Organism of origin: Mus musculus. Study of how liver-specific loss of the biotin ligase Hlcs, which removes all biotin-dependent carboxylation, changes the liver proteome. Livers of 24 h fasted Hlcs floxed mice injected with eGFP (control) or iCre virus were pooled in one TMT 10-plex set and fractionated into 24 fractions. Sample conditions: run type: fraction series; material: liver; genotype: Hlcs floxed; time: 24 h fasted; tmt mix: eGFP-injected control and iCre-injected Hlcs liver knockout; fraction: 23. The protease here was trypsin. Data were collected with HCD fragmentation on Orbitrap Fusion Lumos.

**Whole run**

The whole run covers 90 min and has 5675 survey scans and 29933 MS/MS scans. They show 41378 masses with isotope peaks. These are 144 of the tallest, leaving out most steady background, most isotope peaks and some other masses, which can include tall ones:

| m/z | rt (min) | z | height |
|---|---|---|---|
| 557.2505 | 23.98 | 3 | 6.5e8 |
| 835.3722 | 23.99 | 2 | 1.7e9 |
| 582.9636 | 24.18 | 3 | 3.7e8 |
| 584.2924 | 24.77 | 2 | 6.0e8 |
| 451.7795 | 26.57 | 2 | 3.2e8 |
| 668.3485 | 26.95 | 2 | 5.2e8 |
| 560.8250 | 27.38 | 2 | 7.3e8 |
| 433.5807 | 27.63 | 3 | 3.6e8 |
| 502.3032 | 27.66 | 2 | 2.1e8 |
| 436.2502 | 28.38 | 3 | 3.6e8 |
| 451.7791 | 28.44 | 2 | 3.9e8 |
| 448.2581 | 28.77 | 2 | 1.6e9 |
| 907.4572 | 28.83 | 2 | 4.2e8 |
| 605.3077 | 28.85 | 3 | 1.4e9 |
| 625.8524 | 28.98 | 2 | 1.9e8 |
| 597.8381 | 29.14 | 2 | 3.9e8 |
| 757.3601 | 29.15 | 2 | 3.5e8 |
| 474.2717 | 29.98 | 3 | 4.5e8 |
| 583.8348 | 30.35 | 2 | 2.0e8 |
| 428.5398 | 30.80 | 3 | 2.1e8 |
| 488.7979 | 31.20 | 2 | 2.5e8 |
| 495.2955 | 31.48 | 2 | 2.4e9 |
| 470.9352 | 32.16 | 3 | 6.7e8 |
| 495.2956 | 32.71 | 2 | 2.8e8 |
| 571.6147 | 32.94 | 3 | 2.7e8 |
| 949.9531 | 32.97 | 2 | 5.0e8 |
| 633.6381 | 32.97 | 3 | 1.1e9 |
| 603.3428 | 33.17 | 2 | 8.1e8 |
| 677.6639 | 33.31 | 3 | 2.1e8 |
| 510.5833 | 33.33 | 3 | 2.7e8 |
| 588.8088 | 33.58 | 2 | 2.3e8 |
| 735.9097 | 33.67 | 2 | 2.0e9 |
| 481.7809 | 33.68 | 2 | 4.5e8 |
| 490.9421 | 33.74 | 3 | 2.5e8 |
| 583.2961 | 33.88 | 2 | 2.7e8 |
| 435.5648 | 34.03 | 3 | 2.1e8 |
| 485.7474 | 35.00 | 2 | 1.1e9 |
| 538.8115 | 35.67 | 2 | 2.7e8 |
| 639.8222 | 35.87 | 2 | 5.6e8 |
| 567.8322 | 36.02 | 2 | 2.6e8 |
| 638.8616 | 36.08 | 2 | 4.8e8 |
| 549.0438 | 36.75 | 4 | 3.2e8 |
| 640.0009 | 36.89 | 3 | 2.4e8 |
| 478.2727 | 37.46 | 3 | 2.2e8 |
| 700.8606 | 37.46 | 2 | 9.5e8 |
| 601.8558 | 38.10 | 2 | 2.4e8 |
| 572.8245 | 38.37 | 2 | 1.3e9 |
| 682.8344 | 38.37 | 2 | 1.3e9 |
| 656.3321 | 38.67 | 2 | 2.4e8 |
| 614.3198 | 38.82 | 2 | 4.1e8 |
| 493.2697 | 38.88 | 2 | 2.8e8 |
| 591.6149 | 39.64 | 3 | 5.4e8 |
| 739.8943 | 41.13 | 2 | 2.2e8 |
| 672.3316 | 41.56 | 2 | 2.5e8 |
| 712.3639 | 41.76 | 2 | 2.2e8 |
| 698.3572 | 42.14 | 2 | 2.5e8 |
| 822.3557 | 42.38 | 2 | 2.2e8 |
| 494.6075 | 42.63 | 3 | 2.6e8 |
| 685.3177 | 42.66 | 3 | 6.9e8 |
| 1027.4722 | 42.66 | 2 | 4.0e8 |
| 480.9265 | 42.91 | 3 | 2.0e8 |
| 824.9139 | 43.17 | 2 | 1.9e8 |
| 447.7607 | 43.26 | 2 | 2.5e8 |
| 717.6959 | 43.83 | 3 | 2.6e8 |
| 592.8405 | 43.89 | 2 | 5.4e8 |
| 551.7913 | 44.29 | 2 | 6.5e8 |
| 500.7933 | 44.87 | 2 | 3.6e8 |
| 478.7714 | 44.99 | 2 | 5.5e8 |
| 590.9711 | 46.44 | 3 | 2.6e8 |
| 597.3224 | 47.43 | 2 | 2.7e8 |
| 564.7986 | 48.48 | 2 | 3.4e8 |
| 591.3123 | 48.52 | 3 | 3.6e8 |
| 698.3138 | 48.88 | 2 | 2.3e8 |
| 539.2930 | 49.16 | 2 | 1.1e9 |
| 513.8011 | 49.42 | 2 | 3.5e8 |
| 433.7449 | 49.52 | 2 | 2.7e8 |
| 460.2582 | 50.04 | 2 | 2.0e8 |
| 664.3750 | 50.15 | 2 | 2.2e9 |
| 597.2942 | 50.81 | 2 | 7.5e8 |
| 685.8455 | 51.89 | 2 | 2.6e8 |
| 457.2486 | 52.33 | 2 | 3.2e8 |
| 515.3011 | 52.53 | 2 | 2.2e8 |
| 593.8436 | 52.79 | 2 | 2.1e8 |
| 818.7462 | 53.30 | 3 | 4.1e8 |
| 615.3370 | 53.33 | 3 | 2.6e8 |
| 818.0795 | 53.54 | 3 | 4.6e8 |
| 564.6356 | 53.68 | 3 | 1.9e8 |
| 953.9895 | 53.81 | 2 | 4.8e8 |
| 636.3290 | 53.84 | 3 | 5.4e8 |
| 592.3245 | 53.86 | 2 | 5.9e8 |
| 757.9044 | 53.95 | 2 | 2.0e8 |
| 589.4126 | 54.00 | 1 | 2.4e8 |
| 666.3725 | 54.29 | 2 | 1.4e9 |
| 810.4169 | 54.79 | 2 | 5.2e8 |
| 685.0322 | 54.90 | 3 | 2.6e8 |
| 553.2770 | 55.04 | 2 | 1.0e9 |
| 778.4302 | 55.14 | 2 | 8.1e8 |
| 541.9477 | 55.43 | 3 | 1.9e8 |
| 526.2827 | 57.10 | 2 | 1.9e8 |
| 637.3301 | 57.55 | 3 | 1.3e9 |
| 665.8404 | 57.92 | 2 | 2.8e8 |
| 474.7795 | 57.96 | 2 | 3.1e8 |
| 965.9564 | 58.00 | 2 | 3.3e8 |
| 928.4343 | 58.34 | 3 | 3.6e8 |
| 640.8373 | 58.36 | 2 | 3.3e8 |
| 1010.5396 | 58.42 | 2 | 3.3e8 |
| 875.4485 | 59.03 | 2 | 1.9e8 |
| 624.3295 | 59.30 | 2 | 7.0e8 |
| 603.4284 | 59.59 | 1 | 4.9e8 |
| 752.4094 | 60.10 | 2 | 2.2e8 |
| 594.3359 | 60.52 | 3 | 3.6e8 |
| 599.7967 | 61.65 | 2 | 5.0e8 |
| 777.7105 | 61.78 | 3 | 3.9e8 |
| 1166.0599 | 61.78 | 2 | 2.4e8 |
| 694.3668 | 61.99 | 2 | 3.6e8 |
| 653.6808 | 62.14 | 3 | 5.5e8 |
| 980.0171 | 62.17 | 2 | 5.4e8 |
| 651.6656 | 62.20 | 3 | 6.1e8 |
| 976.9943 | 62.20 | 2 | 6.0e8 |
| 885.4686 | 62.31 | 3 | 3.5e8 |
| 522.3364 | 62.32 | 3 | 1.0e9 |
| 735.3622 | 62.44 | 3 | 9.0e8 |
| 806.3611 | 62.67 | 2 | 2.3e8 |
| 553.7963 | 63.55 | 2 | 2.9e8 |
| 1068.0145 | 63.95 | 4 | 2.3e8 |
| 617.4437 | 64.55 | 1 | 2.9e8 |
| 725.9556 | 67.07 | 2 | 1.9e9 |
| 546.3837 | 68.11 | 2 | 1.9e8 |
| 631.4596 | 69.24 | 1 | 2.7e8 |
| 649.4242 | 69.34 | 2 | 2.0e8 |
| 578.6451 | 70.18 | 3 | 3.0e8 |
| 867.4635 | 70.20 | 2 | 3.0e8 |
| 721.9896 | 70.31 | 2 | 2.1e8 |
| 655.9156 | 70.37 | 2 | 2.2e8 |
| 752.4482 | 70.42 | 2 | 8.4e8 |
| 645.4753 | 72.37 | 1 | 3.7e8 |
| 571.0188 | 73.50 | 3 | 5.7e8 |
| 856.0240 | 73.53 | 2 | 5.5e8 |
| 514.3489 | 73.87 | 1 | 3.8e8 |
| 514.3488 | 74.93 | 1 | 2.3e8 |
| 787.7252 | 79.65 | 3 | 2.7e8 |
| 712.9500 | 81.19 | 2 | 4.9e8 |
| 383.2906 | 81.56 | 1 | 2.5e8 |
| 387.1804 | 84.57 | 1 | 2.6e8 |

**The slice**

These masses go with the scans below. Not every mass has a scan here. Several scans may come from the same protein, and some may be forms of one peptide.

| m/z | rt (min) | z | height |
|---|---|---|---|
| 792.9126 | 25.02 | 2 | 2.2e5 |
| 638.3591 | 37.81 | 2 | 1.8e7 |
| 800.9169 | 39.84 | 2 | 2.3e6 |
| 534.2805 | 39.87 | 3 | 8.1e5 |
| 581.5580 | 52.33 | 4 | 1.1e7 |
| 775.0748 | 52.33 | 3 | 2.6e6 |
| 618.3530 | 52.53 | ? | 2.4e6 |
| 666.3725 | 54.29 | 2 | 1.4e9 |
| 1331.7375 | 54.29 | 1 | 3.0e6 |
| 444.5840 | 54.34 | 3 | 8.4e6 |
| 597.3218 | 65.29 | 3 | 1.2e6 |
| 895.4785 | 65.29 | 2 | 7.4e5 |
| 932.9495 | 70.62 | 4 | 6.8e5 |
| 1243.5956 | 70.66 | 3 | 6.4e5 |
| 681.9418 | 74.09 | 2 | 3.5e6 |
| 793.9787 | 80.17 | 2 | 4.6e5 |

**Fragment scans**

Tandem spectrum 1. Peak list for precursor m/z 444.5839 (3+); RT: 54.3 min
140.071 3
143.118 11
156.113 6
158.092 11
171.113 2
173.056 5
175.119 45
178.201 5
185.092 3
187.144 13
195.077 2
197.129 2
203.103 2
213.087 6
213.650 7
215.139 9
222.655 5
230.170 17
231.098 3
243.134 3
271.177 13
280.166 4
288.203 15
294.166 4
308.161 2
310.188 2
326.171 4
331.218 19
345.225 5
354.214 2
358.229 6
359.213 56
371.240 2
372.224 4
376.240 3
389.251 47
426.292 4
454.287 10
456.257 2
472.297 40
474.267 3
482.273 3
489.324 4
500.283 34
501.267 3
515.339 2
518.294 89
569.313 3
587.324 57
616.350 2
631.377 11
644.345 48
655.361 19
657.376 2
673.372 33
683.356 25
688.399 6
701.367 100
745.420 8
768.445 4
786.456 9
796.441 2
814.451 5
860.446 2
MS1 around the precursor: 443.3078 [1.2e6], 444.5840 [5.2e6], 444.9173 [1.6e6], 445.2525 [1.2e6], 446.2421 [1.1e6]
Peak annotations: int. GL-CO 143.118; y1-NH3 158.092; int. GL 171.113; int. DG 173.056; y1 175.119; int. TL-CO 187.144; int. TL-H2O 197.129; int. ET-CO 203.103; int. ET-H2O 213.087; int. TL 215.139; intact tag 230.170; int. ET 231.098; int. LE 243.134; y2-NH3 271.177; y2 288.203; a1 331.218; b1 359.213; y3-H2O 371.240; y3-NH3 372.224; y3 389.251; b2-H2O 454.287; b2 472.297; y4-H2O 500.283; y4-NH3 501.267; y4 518.294; b3-H2O 569.313; b3 587.324; a4 616.350; y5 631.377; b4 644.345; a5 673.372; b5-H2O 683.356; y6 688.399; b5 701.367; y7 745.420; a6 786.456; b6-H2O 796.441; b6 814.451; y8 860.446
Assignment: (tmt)-EIDGGLETLR
ID confidence: 0.99

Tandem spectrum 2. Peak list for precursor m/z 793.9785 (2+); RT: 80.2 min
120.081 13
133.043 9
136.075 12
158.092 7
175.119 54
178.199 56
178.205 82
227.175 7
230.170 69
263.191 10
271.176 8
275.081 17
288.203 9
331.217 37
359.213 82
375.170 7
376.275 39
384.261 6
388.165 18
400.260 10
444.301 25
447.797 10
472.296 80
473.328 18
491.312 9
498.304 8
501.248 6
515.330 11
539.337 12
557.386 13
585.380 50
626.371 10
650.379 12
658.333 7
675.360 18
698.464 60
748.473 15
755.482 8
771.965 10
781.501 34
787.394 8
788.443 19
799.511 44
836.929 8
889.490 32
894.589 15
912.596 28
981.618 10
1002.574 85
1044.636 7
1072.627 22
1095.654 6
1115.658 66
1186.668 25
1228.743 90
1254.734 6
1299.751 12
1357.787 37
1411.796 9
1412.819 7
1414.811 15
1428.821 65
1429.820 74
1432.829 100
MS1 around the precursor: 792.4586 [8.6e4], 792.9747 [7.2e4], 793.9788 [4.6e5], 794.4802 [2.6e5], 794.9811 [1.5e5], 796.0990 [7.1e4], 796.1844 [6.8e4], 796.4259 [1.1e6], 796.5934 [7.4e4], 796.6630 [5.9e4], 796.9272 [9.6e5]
Peak annotations: imm. C(cam) 133.043; y1-NH3 158.092; y1 175.119; int. LI 227.175; intact tag 230.170; y2-NH3 271.176; int. C(cam)N 275.081; y2 288.203; a1 331.217; b1 359.213; int. TLC(cam) 375.170; y3-NH3 384.261; int. LC(cam)N 388.165; a2 444.301; b2 472.296; y4-NH3 498.304; int. LC(cam)NL 501.248; y4 515.330; a3 557.386; b3 585.380; y5-NH3 658.333; y5 675.360; b4 698.464; b5-H2O 781.501; y6 788.443; b5 799.511; y7 889.490; b6-H2O 894.589; b6 912.596; y8 1002.574; a7 1044.636; b7 1072.627; y9 1115.658; b8 1186.668; y10 1228.743; b9 1299.751
Assignment: (tmt)-ELILTLC(cam)NLIR
ID confidence: 0.99

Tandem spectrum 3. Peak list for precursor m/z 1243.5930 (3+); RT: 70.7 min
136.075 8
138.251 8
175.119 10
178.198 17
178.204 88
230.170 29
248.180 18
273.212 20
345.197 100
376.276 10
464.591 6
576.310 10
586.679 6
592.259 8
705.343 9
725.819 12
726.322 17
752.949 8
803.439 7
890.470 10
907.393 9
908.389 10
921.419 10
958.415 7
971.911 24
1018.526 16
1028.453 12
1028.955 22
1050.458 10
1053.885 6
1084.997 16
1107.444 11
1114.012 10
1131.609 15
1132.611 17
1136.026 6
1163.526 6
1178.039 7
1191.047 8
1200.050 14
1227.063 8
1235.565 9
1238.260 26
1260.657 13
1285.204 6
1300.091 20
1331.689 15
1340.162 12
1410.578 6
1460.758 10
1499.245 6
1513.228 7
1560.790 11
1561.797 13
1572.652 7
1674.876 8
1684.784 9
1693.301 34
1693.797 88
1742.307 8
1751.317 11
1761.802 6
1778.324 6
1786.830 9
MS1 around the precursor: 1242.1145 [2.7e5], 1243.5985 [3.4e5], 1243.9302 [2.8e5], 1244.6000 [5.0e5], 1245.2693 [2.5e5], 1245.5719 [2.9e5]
Peak annotations: imm. Y 136.075; y1 175.119; intact tag 230.170; b1 345.197; y5 576.310; b3 592.259; b4 705.343; b10 2+ 725.819; b10 2+ 13C 726.322; y7 803.439; y8 890.470; b13 2+ 907.393; b6 921.419; b14 2+ 971.911; y9 1018.526; b15 2+ 1028.453; b15 2+ 13C 1028.955; b7 1050.458; b16 2+ 1084.997; y10 1131.609; y10 13C 1132.611; y11 1260.657; y12 1331.689; y23 2+ 1340.162; y14 1560.790; y14 13C 1561.797
Assignment: (tmt)-N(deam)SC(cam)ISEEERDAYEELLTQAEIQSNISTVNR
ID confidence: 0.99

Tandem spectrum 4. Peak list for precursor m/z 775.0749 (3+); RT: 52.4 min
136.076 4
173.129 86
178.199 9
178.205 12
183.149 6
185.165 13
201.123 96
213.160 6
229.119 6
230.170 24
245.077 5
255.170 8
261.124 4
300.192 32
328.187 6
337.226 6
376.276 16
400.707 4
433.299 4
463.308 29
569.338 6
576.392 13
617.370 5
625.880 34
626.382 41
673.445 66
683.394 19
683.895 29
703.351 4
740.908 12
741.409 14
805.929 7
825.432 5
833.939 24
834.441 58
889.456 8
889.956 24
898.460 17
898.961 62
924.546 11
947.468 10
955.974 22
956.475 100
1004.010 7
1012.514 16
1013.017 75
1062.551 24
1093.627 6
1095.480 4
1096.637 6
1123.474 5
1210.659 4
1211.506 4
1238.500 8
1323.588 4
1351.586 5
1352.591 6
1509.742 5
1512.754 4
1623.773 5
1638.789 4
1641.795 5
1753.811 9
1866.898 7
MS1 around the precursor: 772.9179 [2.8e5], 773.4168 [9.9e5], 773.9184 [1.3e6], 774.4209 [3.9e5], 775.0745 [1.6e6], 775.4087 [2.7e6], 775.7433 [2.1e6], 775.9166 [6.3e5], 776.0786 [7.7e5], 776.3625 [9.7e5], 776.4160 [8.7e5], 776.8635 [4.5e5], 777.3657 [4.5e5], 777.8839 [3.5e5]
Peak annotations: a2 173.129; int. LV-CO 185.165; b2 201.123; int. LV 213.160; int. ID 229.119; intact tag 230.170; int. DE 245.077; b3 300.192; int. VID 328.187; y4 2+ 337.226; y1 376.276; y2 463.308; y9 2+ 569.338; y3 576.392; y10-NH3 2+ 617.370; y10 2+ 625.880; y10 2+ 13C 626.382; y4 673.445; y11 2+ 683.394; y11 2+ 13C 683.895; y12 2+ 740.908; y12 2+ 13C 741.409; y14-NH3 2+ 825.432; y14 2+ 833.939; y15-H2O 2+ 889.456; y15-NH3 2+ 889.956; y15 2+ 898.460; y7 924.546; y16-NH3 2+ 947.468; y16 2+ 955.974; y17-NH3 2+ 1004.010; y17 2+ 1012.514
Assignment: SLVIDEGEDDLGRGGHPLSK(tmt)
ID confidence: 0.99

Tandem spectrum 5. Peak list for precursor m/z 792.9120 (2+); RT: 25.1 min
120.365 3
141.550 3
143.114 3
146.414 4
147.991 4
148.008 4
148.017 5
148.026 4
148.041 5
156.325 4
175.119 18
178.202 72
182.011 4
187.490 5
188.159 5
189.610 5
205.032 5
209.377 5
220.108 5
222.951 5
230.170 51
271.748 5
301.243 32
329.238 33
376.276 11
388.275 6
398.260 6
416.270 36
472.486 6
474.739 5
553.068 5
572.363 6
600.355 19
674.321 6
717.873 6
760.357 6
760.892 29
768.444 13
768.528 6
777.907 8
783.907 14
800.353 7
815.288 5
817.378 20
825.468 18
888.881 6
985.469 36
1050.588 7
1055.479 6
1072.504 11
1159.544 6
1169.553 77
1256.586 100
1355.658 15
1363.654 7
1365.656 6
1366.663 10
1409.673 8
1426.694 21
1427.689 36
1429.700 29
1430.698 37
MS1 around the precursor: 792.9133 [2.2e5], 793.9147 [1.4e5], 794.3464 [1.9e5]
Peak annotations: y1 175.119; intact tag 230.170; a1 301.243; b1 329.238; a2 388.275; b2-H2O 398.260; b2 416.270; a4 572.363; b4 600.355; y7 760.357; b6 768.444; precursor-H2O 2+ 783.907; y8-NH3 800.353; y8 817.378; b7 825.468; y10 985.469; y11-NH3 1055.479; y11 1072.504; y12 1169.553; y13 1256.586
Assignment: (tmt)-VSPSPAGPQGSSER
ID confidence: 0.99

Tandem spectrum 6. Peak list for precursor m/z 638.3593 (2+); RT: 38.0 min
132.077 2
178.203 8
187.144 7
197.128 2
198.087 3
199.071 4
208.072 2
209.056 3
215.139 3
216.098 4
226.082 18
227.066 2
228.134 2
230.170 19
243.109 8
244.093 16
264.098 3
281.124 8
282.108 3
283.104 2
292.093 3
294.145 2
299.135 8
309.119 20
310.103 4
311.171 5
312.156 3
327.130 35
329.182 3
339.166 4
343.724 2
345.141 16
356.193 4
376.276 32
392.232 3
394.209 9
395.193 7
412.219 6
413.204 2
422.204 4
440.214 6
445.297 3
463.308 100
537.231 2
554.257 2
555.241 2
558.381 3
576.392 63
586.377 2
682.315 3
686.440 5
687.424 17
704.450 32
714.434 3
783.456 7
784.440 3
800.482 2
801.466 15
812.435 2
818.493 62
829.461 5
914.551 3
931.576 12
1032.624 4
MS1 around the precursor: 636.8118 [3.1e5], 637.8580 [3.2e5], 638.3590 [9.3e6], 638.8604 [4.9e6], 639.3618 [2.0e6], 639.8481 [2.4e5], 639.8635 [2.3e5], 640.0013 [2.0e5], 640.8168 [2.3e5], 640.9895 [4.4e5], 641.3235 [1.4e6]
Peak annotations: int. TL-CO 187.144; int. TL-H2O 197.128; int. TL 215.139; a2 216.098; b2-H2O 226.082; b2-NH3 227.066; int. LN 228.134; intact tag 230.170; int. NQ 243.109; b2 244.093; int. NTL-H2O 311.171; b3-H2O 327.130; int. NTL 329.182; y4-H2O 2+ 343.724; b3 345.141; int. LNQ 356.193; y1 376.276; b4-H2O 440.214; y2-H2O 445.297; y2 463.308; b5-H2O 554.257; b5-NH3 555.241; y3-H2O 558.381; y3 576.392; b6-H2O 682.315; y4-H2O 686.440; y4-NH3 687.424; y4 704.450; y5-H2O 800.482; y5-NH3 801.466; y5 818.493; y6-NH3 914.551; y6 931.576; y7 1032.624
Assignment: ENTLNQLSK(tmt)
ID confidence: 0.99

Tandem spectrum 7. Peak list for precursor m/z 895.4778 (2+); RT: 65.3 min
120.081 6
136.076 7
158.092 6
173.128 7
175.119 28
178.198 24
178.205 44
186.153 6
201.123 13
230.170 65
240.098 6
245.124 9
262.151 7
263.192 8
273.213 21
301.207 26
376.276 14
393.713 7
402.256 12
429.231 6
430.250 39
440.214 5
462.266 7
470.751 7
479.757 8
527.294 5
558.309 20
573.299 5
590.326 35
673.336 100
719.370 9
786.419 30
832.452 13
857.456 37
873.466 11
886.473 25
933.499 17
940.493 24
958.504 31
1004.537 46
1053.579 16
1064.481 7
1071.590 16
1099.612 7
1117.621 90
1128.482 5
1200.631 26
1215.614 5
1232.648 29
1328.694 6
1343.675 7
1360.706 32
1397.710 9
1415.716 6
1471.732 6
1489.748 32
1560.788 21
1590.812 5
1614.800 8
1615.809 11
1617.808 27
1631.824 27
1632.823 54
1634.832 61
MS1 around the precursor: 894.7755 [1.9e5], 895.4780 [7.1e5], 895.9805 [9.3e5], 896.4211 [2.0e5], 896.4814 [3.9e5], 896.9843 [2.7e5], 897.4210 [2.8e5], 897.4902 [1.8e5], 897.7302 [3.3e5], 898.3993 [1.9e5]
Peak annotations: y1-NH3 158.092; int. SI-CO 173.128; y1 175.119; int. SI 201.123; intact tag 230.170; y2-NH3 245.124; y2 262.151; a1 273.213; b1 301.207; a2 402.256; b2 430.250; y4 462.266; b3 558.309; y5-NH3 573.299; y5 590.326; b4 673.336; y6 719.370; b5 786.419; y7 832.452; b6 857.456; precursor-H2O 2+ 886.473; y8 933.499; b7-H2O 940.493; b7 958.504; y9 1004.537; b8-H2O 1053.579; b8 1071.590; y10-H2O 1099.612; y10 1117.621; b9 1200.631; y11-NH3 1215.614; y11 1232.648; b10 1328.694; y12-NH3 1343.675; y12 1360.706; b11-H2O 1397.710; b11 1415.716; y13-H2O 1471.732; y13 1489.748
Assignment: (tmt)-AEQDIATLEQSISR
ID confidence: 0.99

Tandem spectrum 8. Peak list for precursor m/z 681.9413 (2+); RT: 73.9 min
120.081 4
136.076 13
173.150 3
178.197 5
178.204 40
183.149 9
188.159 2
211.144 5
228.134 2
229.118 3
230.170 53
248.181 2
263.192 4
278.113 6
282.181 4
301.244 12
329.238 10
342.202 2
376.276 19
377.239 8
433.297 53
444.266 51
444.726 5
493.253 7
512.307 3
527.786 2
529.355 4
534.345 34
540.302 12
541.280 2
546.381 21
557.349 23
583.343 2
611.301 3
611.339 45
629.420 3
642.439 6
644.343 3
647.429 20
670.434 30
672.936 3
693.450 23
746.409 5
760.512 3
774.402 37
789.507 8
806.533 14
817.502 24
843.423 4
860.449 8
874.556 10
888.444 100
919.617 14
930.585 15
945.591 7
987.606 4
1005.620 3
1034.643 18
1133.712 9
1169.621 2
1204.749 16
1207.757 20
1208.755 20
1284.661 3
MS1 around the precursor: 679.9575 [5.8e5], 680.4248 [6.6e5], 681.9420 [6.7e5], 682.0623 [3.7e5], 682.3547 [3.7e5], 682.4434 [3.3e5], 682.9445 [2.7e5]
Peak annotations: imm. F 120.081; intact tag 230.170; a1 301.244; b1 329.238; int. DLL 342.202; y1 376.276; y2 433.297; b2 444.266; a3 529.355; y3 546.381; b3 557.349; a4 642.439; b4 670.434; precursor-H2O 2+ 672.936; y4 693.450; y5-NH3 789.507; y5 806.533; b5 817.502; y6 919.617; b6 930.585; b7 987.606; y7 1034.643
Assignment: (tmt)-VDLLFLGK(tmt)
ID confidence: 0.99

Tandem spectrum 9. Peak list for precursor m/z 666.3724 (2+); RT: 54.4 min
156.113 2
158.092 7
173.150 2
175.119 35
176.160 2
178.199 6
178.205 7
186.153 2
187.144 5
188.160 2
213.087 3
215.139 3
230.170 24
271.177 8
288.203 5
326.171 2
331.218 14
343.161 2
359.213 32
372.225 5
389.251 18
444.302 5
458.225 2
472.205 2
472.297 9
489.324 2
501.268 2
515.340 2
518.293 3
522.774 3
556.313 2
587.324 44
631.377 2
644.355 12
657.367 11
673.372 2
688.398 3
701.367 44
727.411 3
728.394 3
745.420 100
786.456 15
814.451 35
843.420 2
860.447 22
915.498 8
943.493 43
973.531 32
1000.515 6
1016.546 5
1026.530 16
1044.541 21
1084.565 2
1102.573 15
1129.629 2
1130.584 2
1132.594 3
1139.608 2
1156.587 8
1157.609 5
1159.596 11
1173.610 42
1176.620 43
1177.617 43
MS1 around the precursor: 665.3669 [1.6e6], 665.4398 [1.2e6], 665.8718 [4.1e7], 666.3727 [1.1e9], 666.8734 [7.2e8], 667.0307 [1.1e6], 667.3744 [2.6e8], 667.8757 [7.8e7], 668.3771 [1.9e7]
The same neutral mass as scan 1, in a different charge state and at about the same time. The peaks in common include that scan's y1, y2, y3, y4, y5, y6, y7 and y8.
Peak annotations: y1-NH3 158.092; y1 175.119; int. TL-CO 187.144; int. TL 215.139; intact tag 230.170; y2-NH3 271.177; y2 288.203; a1 331.218; int. IDGG 343.161; b1 359.213; y3-NH3 372.225; y3 389.251; a2 444.302; b2 472.297; y4-NH3 501.268; y4 518.293; b3 587.324; y5 631.377; precursor-H2O 2+ 657.367; a5 673.372; y6 688.398; b5 701.367; y7-H2O 727.411; y7-NH3 728.394; y7 745.420; a6 786.456; b6 814.451; y8-NH3 843.420; y8 860.447; a7 915.498; b7 943.493; y9 973.531; a8 1016.546; b8-H2O 1026.530; b8 1044.541; b9-H2O 1139.608
Assignment: (tmt)-EIDGGLETLR
ID confidence: 0.99

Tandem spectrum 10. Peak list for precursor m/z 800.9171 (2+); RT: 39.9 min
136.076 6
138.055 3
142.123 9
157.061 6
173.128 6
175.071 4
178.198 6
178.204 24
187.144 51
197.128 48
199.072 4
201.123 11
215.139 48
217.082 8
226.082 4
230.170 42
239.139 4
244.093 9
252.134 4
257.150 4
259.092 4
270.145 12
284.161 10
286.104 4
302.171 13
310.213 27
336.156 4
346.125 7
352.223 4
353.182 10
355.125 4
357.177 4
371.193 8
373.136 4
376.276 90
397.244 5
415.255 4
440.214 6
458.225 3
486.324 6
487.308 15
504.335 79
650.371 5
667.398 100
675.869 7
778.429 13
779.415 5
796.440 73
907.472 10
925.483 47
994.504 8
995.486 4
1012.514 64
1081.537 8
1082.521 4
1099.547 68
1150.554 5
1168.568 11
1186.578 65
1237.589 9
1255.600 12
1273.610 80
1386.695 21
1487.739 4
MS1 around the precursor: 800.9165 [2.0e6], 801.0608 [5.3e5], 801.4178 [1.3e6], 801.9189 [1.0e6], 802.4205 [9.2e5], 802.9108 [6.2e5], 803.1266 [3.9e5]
Peak annotations: imm. Y 136.076; int. SS-H2O 157.061; int. LS-CO 173.128; int. SS 175.071; a2 187.144; b2-H2O 197.128; int. SE-H2O 199.072; int. LS 201.123; b2 215.139; int. SE 217.082; intact tag 230.170; int. EE 259.092; int. TLS-H2O 284.161; int. TLS 302.171; b3-H2O 310.213; int. SEE 346.125; y1 376.276; b4-H2O 397.244; b4 415.255; y2-H2O 486.324; y2-NH3 487.308; y2 504.335; y3-NH3 650.371; y3 667.398; y4-H2O 778.429; y4-NH3 779.415; y4 796.440; y5-H2O 907.472; y5 925.483; y6-H2O 994.504; y6-NH3 995.486; y6 1012.514; y7-H2O 1081.537; y7-NH3 1082.521; y7 1099.547; y8-H2O 1168.568; y8 1186.578; y9-H2O 1255.600; y9 1273.610; y10 1386.695; y11 1487.739
Assignment: ITLSSSSEEYQK(tmt)
ID confidence: 0.99

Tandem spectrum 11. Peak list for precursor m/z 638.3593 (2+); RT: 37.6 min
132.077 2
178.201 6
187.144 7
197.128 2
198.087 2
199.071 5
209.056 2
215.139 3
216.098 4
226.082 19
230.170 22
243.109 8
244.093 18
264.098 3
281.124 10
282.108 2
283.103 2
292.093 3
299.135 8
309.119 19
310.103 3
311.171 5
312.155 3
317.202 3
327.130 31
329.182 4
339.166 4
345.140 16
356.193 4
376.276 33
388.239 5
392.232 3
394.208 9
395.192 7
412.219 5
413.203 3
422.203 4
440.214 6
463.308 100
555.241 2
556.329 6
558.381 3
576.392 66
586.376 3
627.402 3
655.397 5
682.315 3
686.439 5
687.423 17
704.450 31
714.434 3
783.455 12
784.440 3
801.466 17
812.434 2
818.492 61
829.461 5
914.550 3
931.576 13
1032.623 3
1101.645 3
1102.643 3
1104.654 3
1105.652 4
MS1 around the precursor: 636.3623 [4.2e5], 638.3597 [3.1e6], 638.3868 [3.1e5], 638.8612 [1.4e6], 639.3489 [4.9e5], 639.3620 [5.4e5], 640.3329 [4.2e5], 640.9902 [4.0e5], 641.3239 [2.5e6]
Same precursor as scan 6 and at about the same time. Shared peaks include scan 6's b3, y1, y2, y3, y4, y5, y6 and y7.
Peak annotations: int. TL-CO 187.144; int. TL-H2O 197.128; int. TL 215.139; a2 216.098; b2-H2O 226.082; intact tag 230.170; int. NQ 243.109; b2 244.093; int. NTL-H2O 311.171; b3-H2O 327.130; int. NTL 329.182; b3 345.140; int. LNQ 356.193; y1 376.276; b4-H2O 440.214; y2 463.308; b5-NH3 555.241; y3-H2O 558.381; y3 576.392; b6-H2O 682.315; y4-H2O 686.439; y4-NH3 687.423; y4 704.450; y5-NH3 801.466; y5 818.492; y6-NH3 914.550; y6 931.576; y7 1032.623
Assignment: ENTLNQLSK(tmt)
ID confidence: 0.99

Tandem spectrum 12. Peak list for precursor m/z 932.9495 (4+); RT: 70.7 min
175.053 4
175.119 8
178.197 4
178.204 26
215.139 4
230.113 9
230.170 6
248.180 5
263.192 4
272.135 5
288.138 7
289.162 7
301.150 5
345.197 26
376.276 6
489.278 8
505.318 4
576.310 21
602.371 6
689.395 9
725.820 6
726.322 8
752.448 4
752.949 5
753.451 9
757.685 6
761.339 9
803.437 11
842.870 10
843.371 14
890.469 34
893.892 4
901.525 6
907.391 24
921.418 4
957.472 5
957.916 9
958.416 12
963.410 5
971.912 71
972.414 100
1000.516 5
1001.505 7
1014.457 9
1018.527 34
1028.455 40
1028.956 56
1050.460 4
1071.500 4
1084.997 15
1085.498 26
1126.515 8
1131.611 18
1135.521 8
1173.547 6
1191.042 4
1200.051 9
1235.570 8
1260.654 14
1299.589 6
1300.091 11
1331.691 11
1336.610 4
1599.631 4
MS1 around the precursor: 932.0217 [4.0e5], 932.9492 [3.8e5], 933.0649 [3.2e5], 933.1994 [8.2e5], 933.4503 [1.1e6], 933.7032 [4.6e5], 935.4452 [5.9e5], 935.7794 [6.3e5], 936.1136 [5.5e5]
The same neutral mass as scan 3, at another charge and at about the same time. Shared peaks include scan 3's y1, y5, y7, y8, y9, y10, y11 and y12.
Peak annotations: y1 175.119; int. LT 215.139; int. TQ 230.113; intact tag 230.170; y2-NH3 272.135; y2 289.162; int. TQA 301.150; b1 345.197; y4 489.278; y5 576.310; y6 689.395; b10 2+ 725.820; b10 2+ 13C 726.322; b11 2+ 761.339; y7 803.437; b12 2+ 842.870; b12 2+ 13C 843.371; y8 890.469; b13 2+ 907.391; b6 921.418; b14 2+ 971.912; b14 2+ 13C 972.414; y9-H2O 1000.516; y9-NH3 1001.505; y9 1018.527; b15 2+ 1028.455; b15 2+ 13C 1028.956; b7 1050.460; b16 2+ 1084.997; b16 2+ 13C 1085.498; b17-H2O 2+ 1126.515; y10 1131.611; b17 2+ 1135.521; b18-NH3 2+ 1191.042; y11 1260.654; b20 2+ 1299.589; b20 2+ 13C 1300.091; y12 1331.691
Assignment: (tmt)-N(deam)SC(cam)ISEEERDAYEELLTQAEIQSNISTVNR
ID confidence: 0.98

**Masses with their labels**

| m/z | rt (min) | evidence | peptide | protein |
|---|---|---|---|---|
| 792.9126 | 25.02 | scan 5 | (tmt)-VSPSPAGPQGSSER | Parp12 |
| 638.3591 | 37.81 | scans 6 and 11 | ENTLNQLSK(tmt) | Iqgap2 |
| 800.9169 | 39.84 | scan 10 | ITLSSSSEEYQK(tmt) | Parp12 |
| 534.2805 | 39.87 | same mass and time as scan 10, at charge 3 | ITLSSSSEEYQK(tmt) | Parp12 |
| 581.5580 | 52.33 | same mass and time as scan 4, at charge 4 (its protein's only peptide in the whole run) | SLVIDEGEDDLGRGGHPLSK(tmt) | Ccs (rests on one peptide) |
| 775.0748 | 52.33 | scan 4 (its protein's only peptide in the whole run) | SLVIDEGEDDLGRGGHPLSK(tmt) | Ccs (rests on one peptide) |
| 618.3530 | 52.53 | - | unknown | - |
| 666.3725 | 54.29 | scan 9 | (tmt)-EIDGGLETLR | Etfb |
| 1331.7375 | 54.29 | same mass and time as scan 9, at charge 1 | (tmt)-EIDGGLETLR | Etfb |
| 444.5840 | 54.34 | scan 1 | (tmt)-EIDGGLETLR | Etfb |
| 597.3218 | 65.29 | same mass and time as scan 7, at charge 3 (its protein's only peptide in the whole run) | (tmt)-AEQDIATLEQSISR | Lrrfip2 (rests on one peptide) |
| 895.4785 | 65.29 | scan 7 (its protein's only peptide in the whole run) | (tmt)-AEQDIATLEQSISR | Lrrfip2 (rests on one peptide) |
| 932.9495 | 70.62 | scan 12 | (tmt)-N(deam)SC(cam)ISEEERDAYEELLTQAEIQSNISTVNR | Iqgap2 |
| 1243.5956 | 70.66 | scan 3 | (tmt)-N(deam)SC(cam)ISEEERDAYEELLTQAEIQSNISTVNR | Iqgap2 |
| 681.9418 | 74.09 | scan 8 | (tmt)-VDLLFLGK(tmt) | Etfb |
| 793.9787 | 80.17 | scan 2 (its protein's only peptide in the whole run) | (tmt)-ELILTLC(cam)NLIR | Mecr (rests on one peptide) |

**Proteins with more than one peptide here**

- Scans 1, 8 and 9: 2 peptides of Electron transfer flavoprotein subunit beta (Etfb, Q9DCW4). These scans cover residues 117-124 and 165-174 of its 255 residues.
- Scans 3, 6, 11 and 12: 2 peptides of Ras GTPase-activating-like protein IQGAP2 (Iqgap2, Q3UQ44). These scans cover residues 274-303 and 1267-1275 of its 1575 residues.
- Scans 5 and 10: 2 peptides of Protein mono-ADP-ribosyltransferase PARP12 (Parp12, Q8BZ20). These scans cover residues 252-265 and 511-522 of its 711 residues.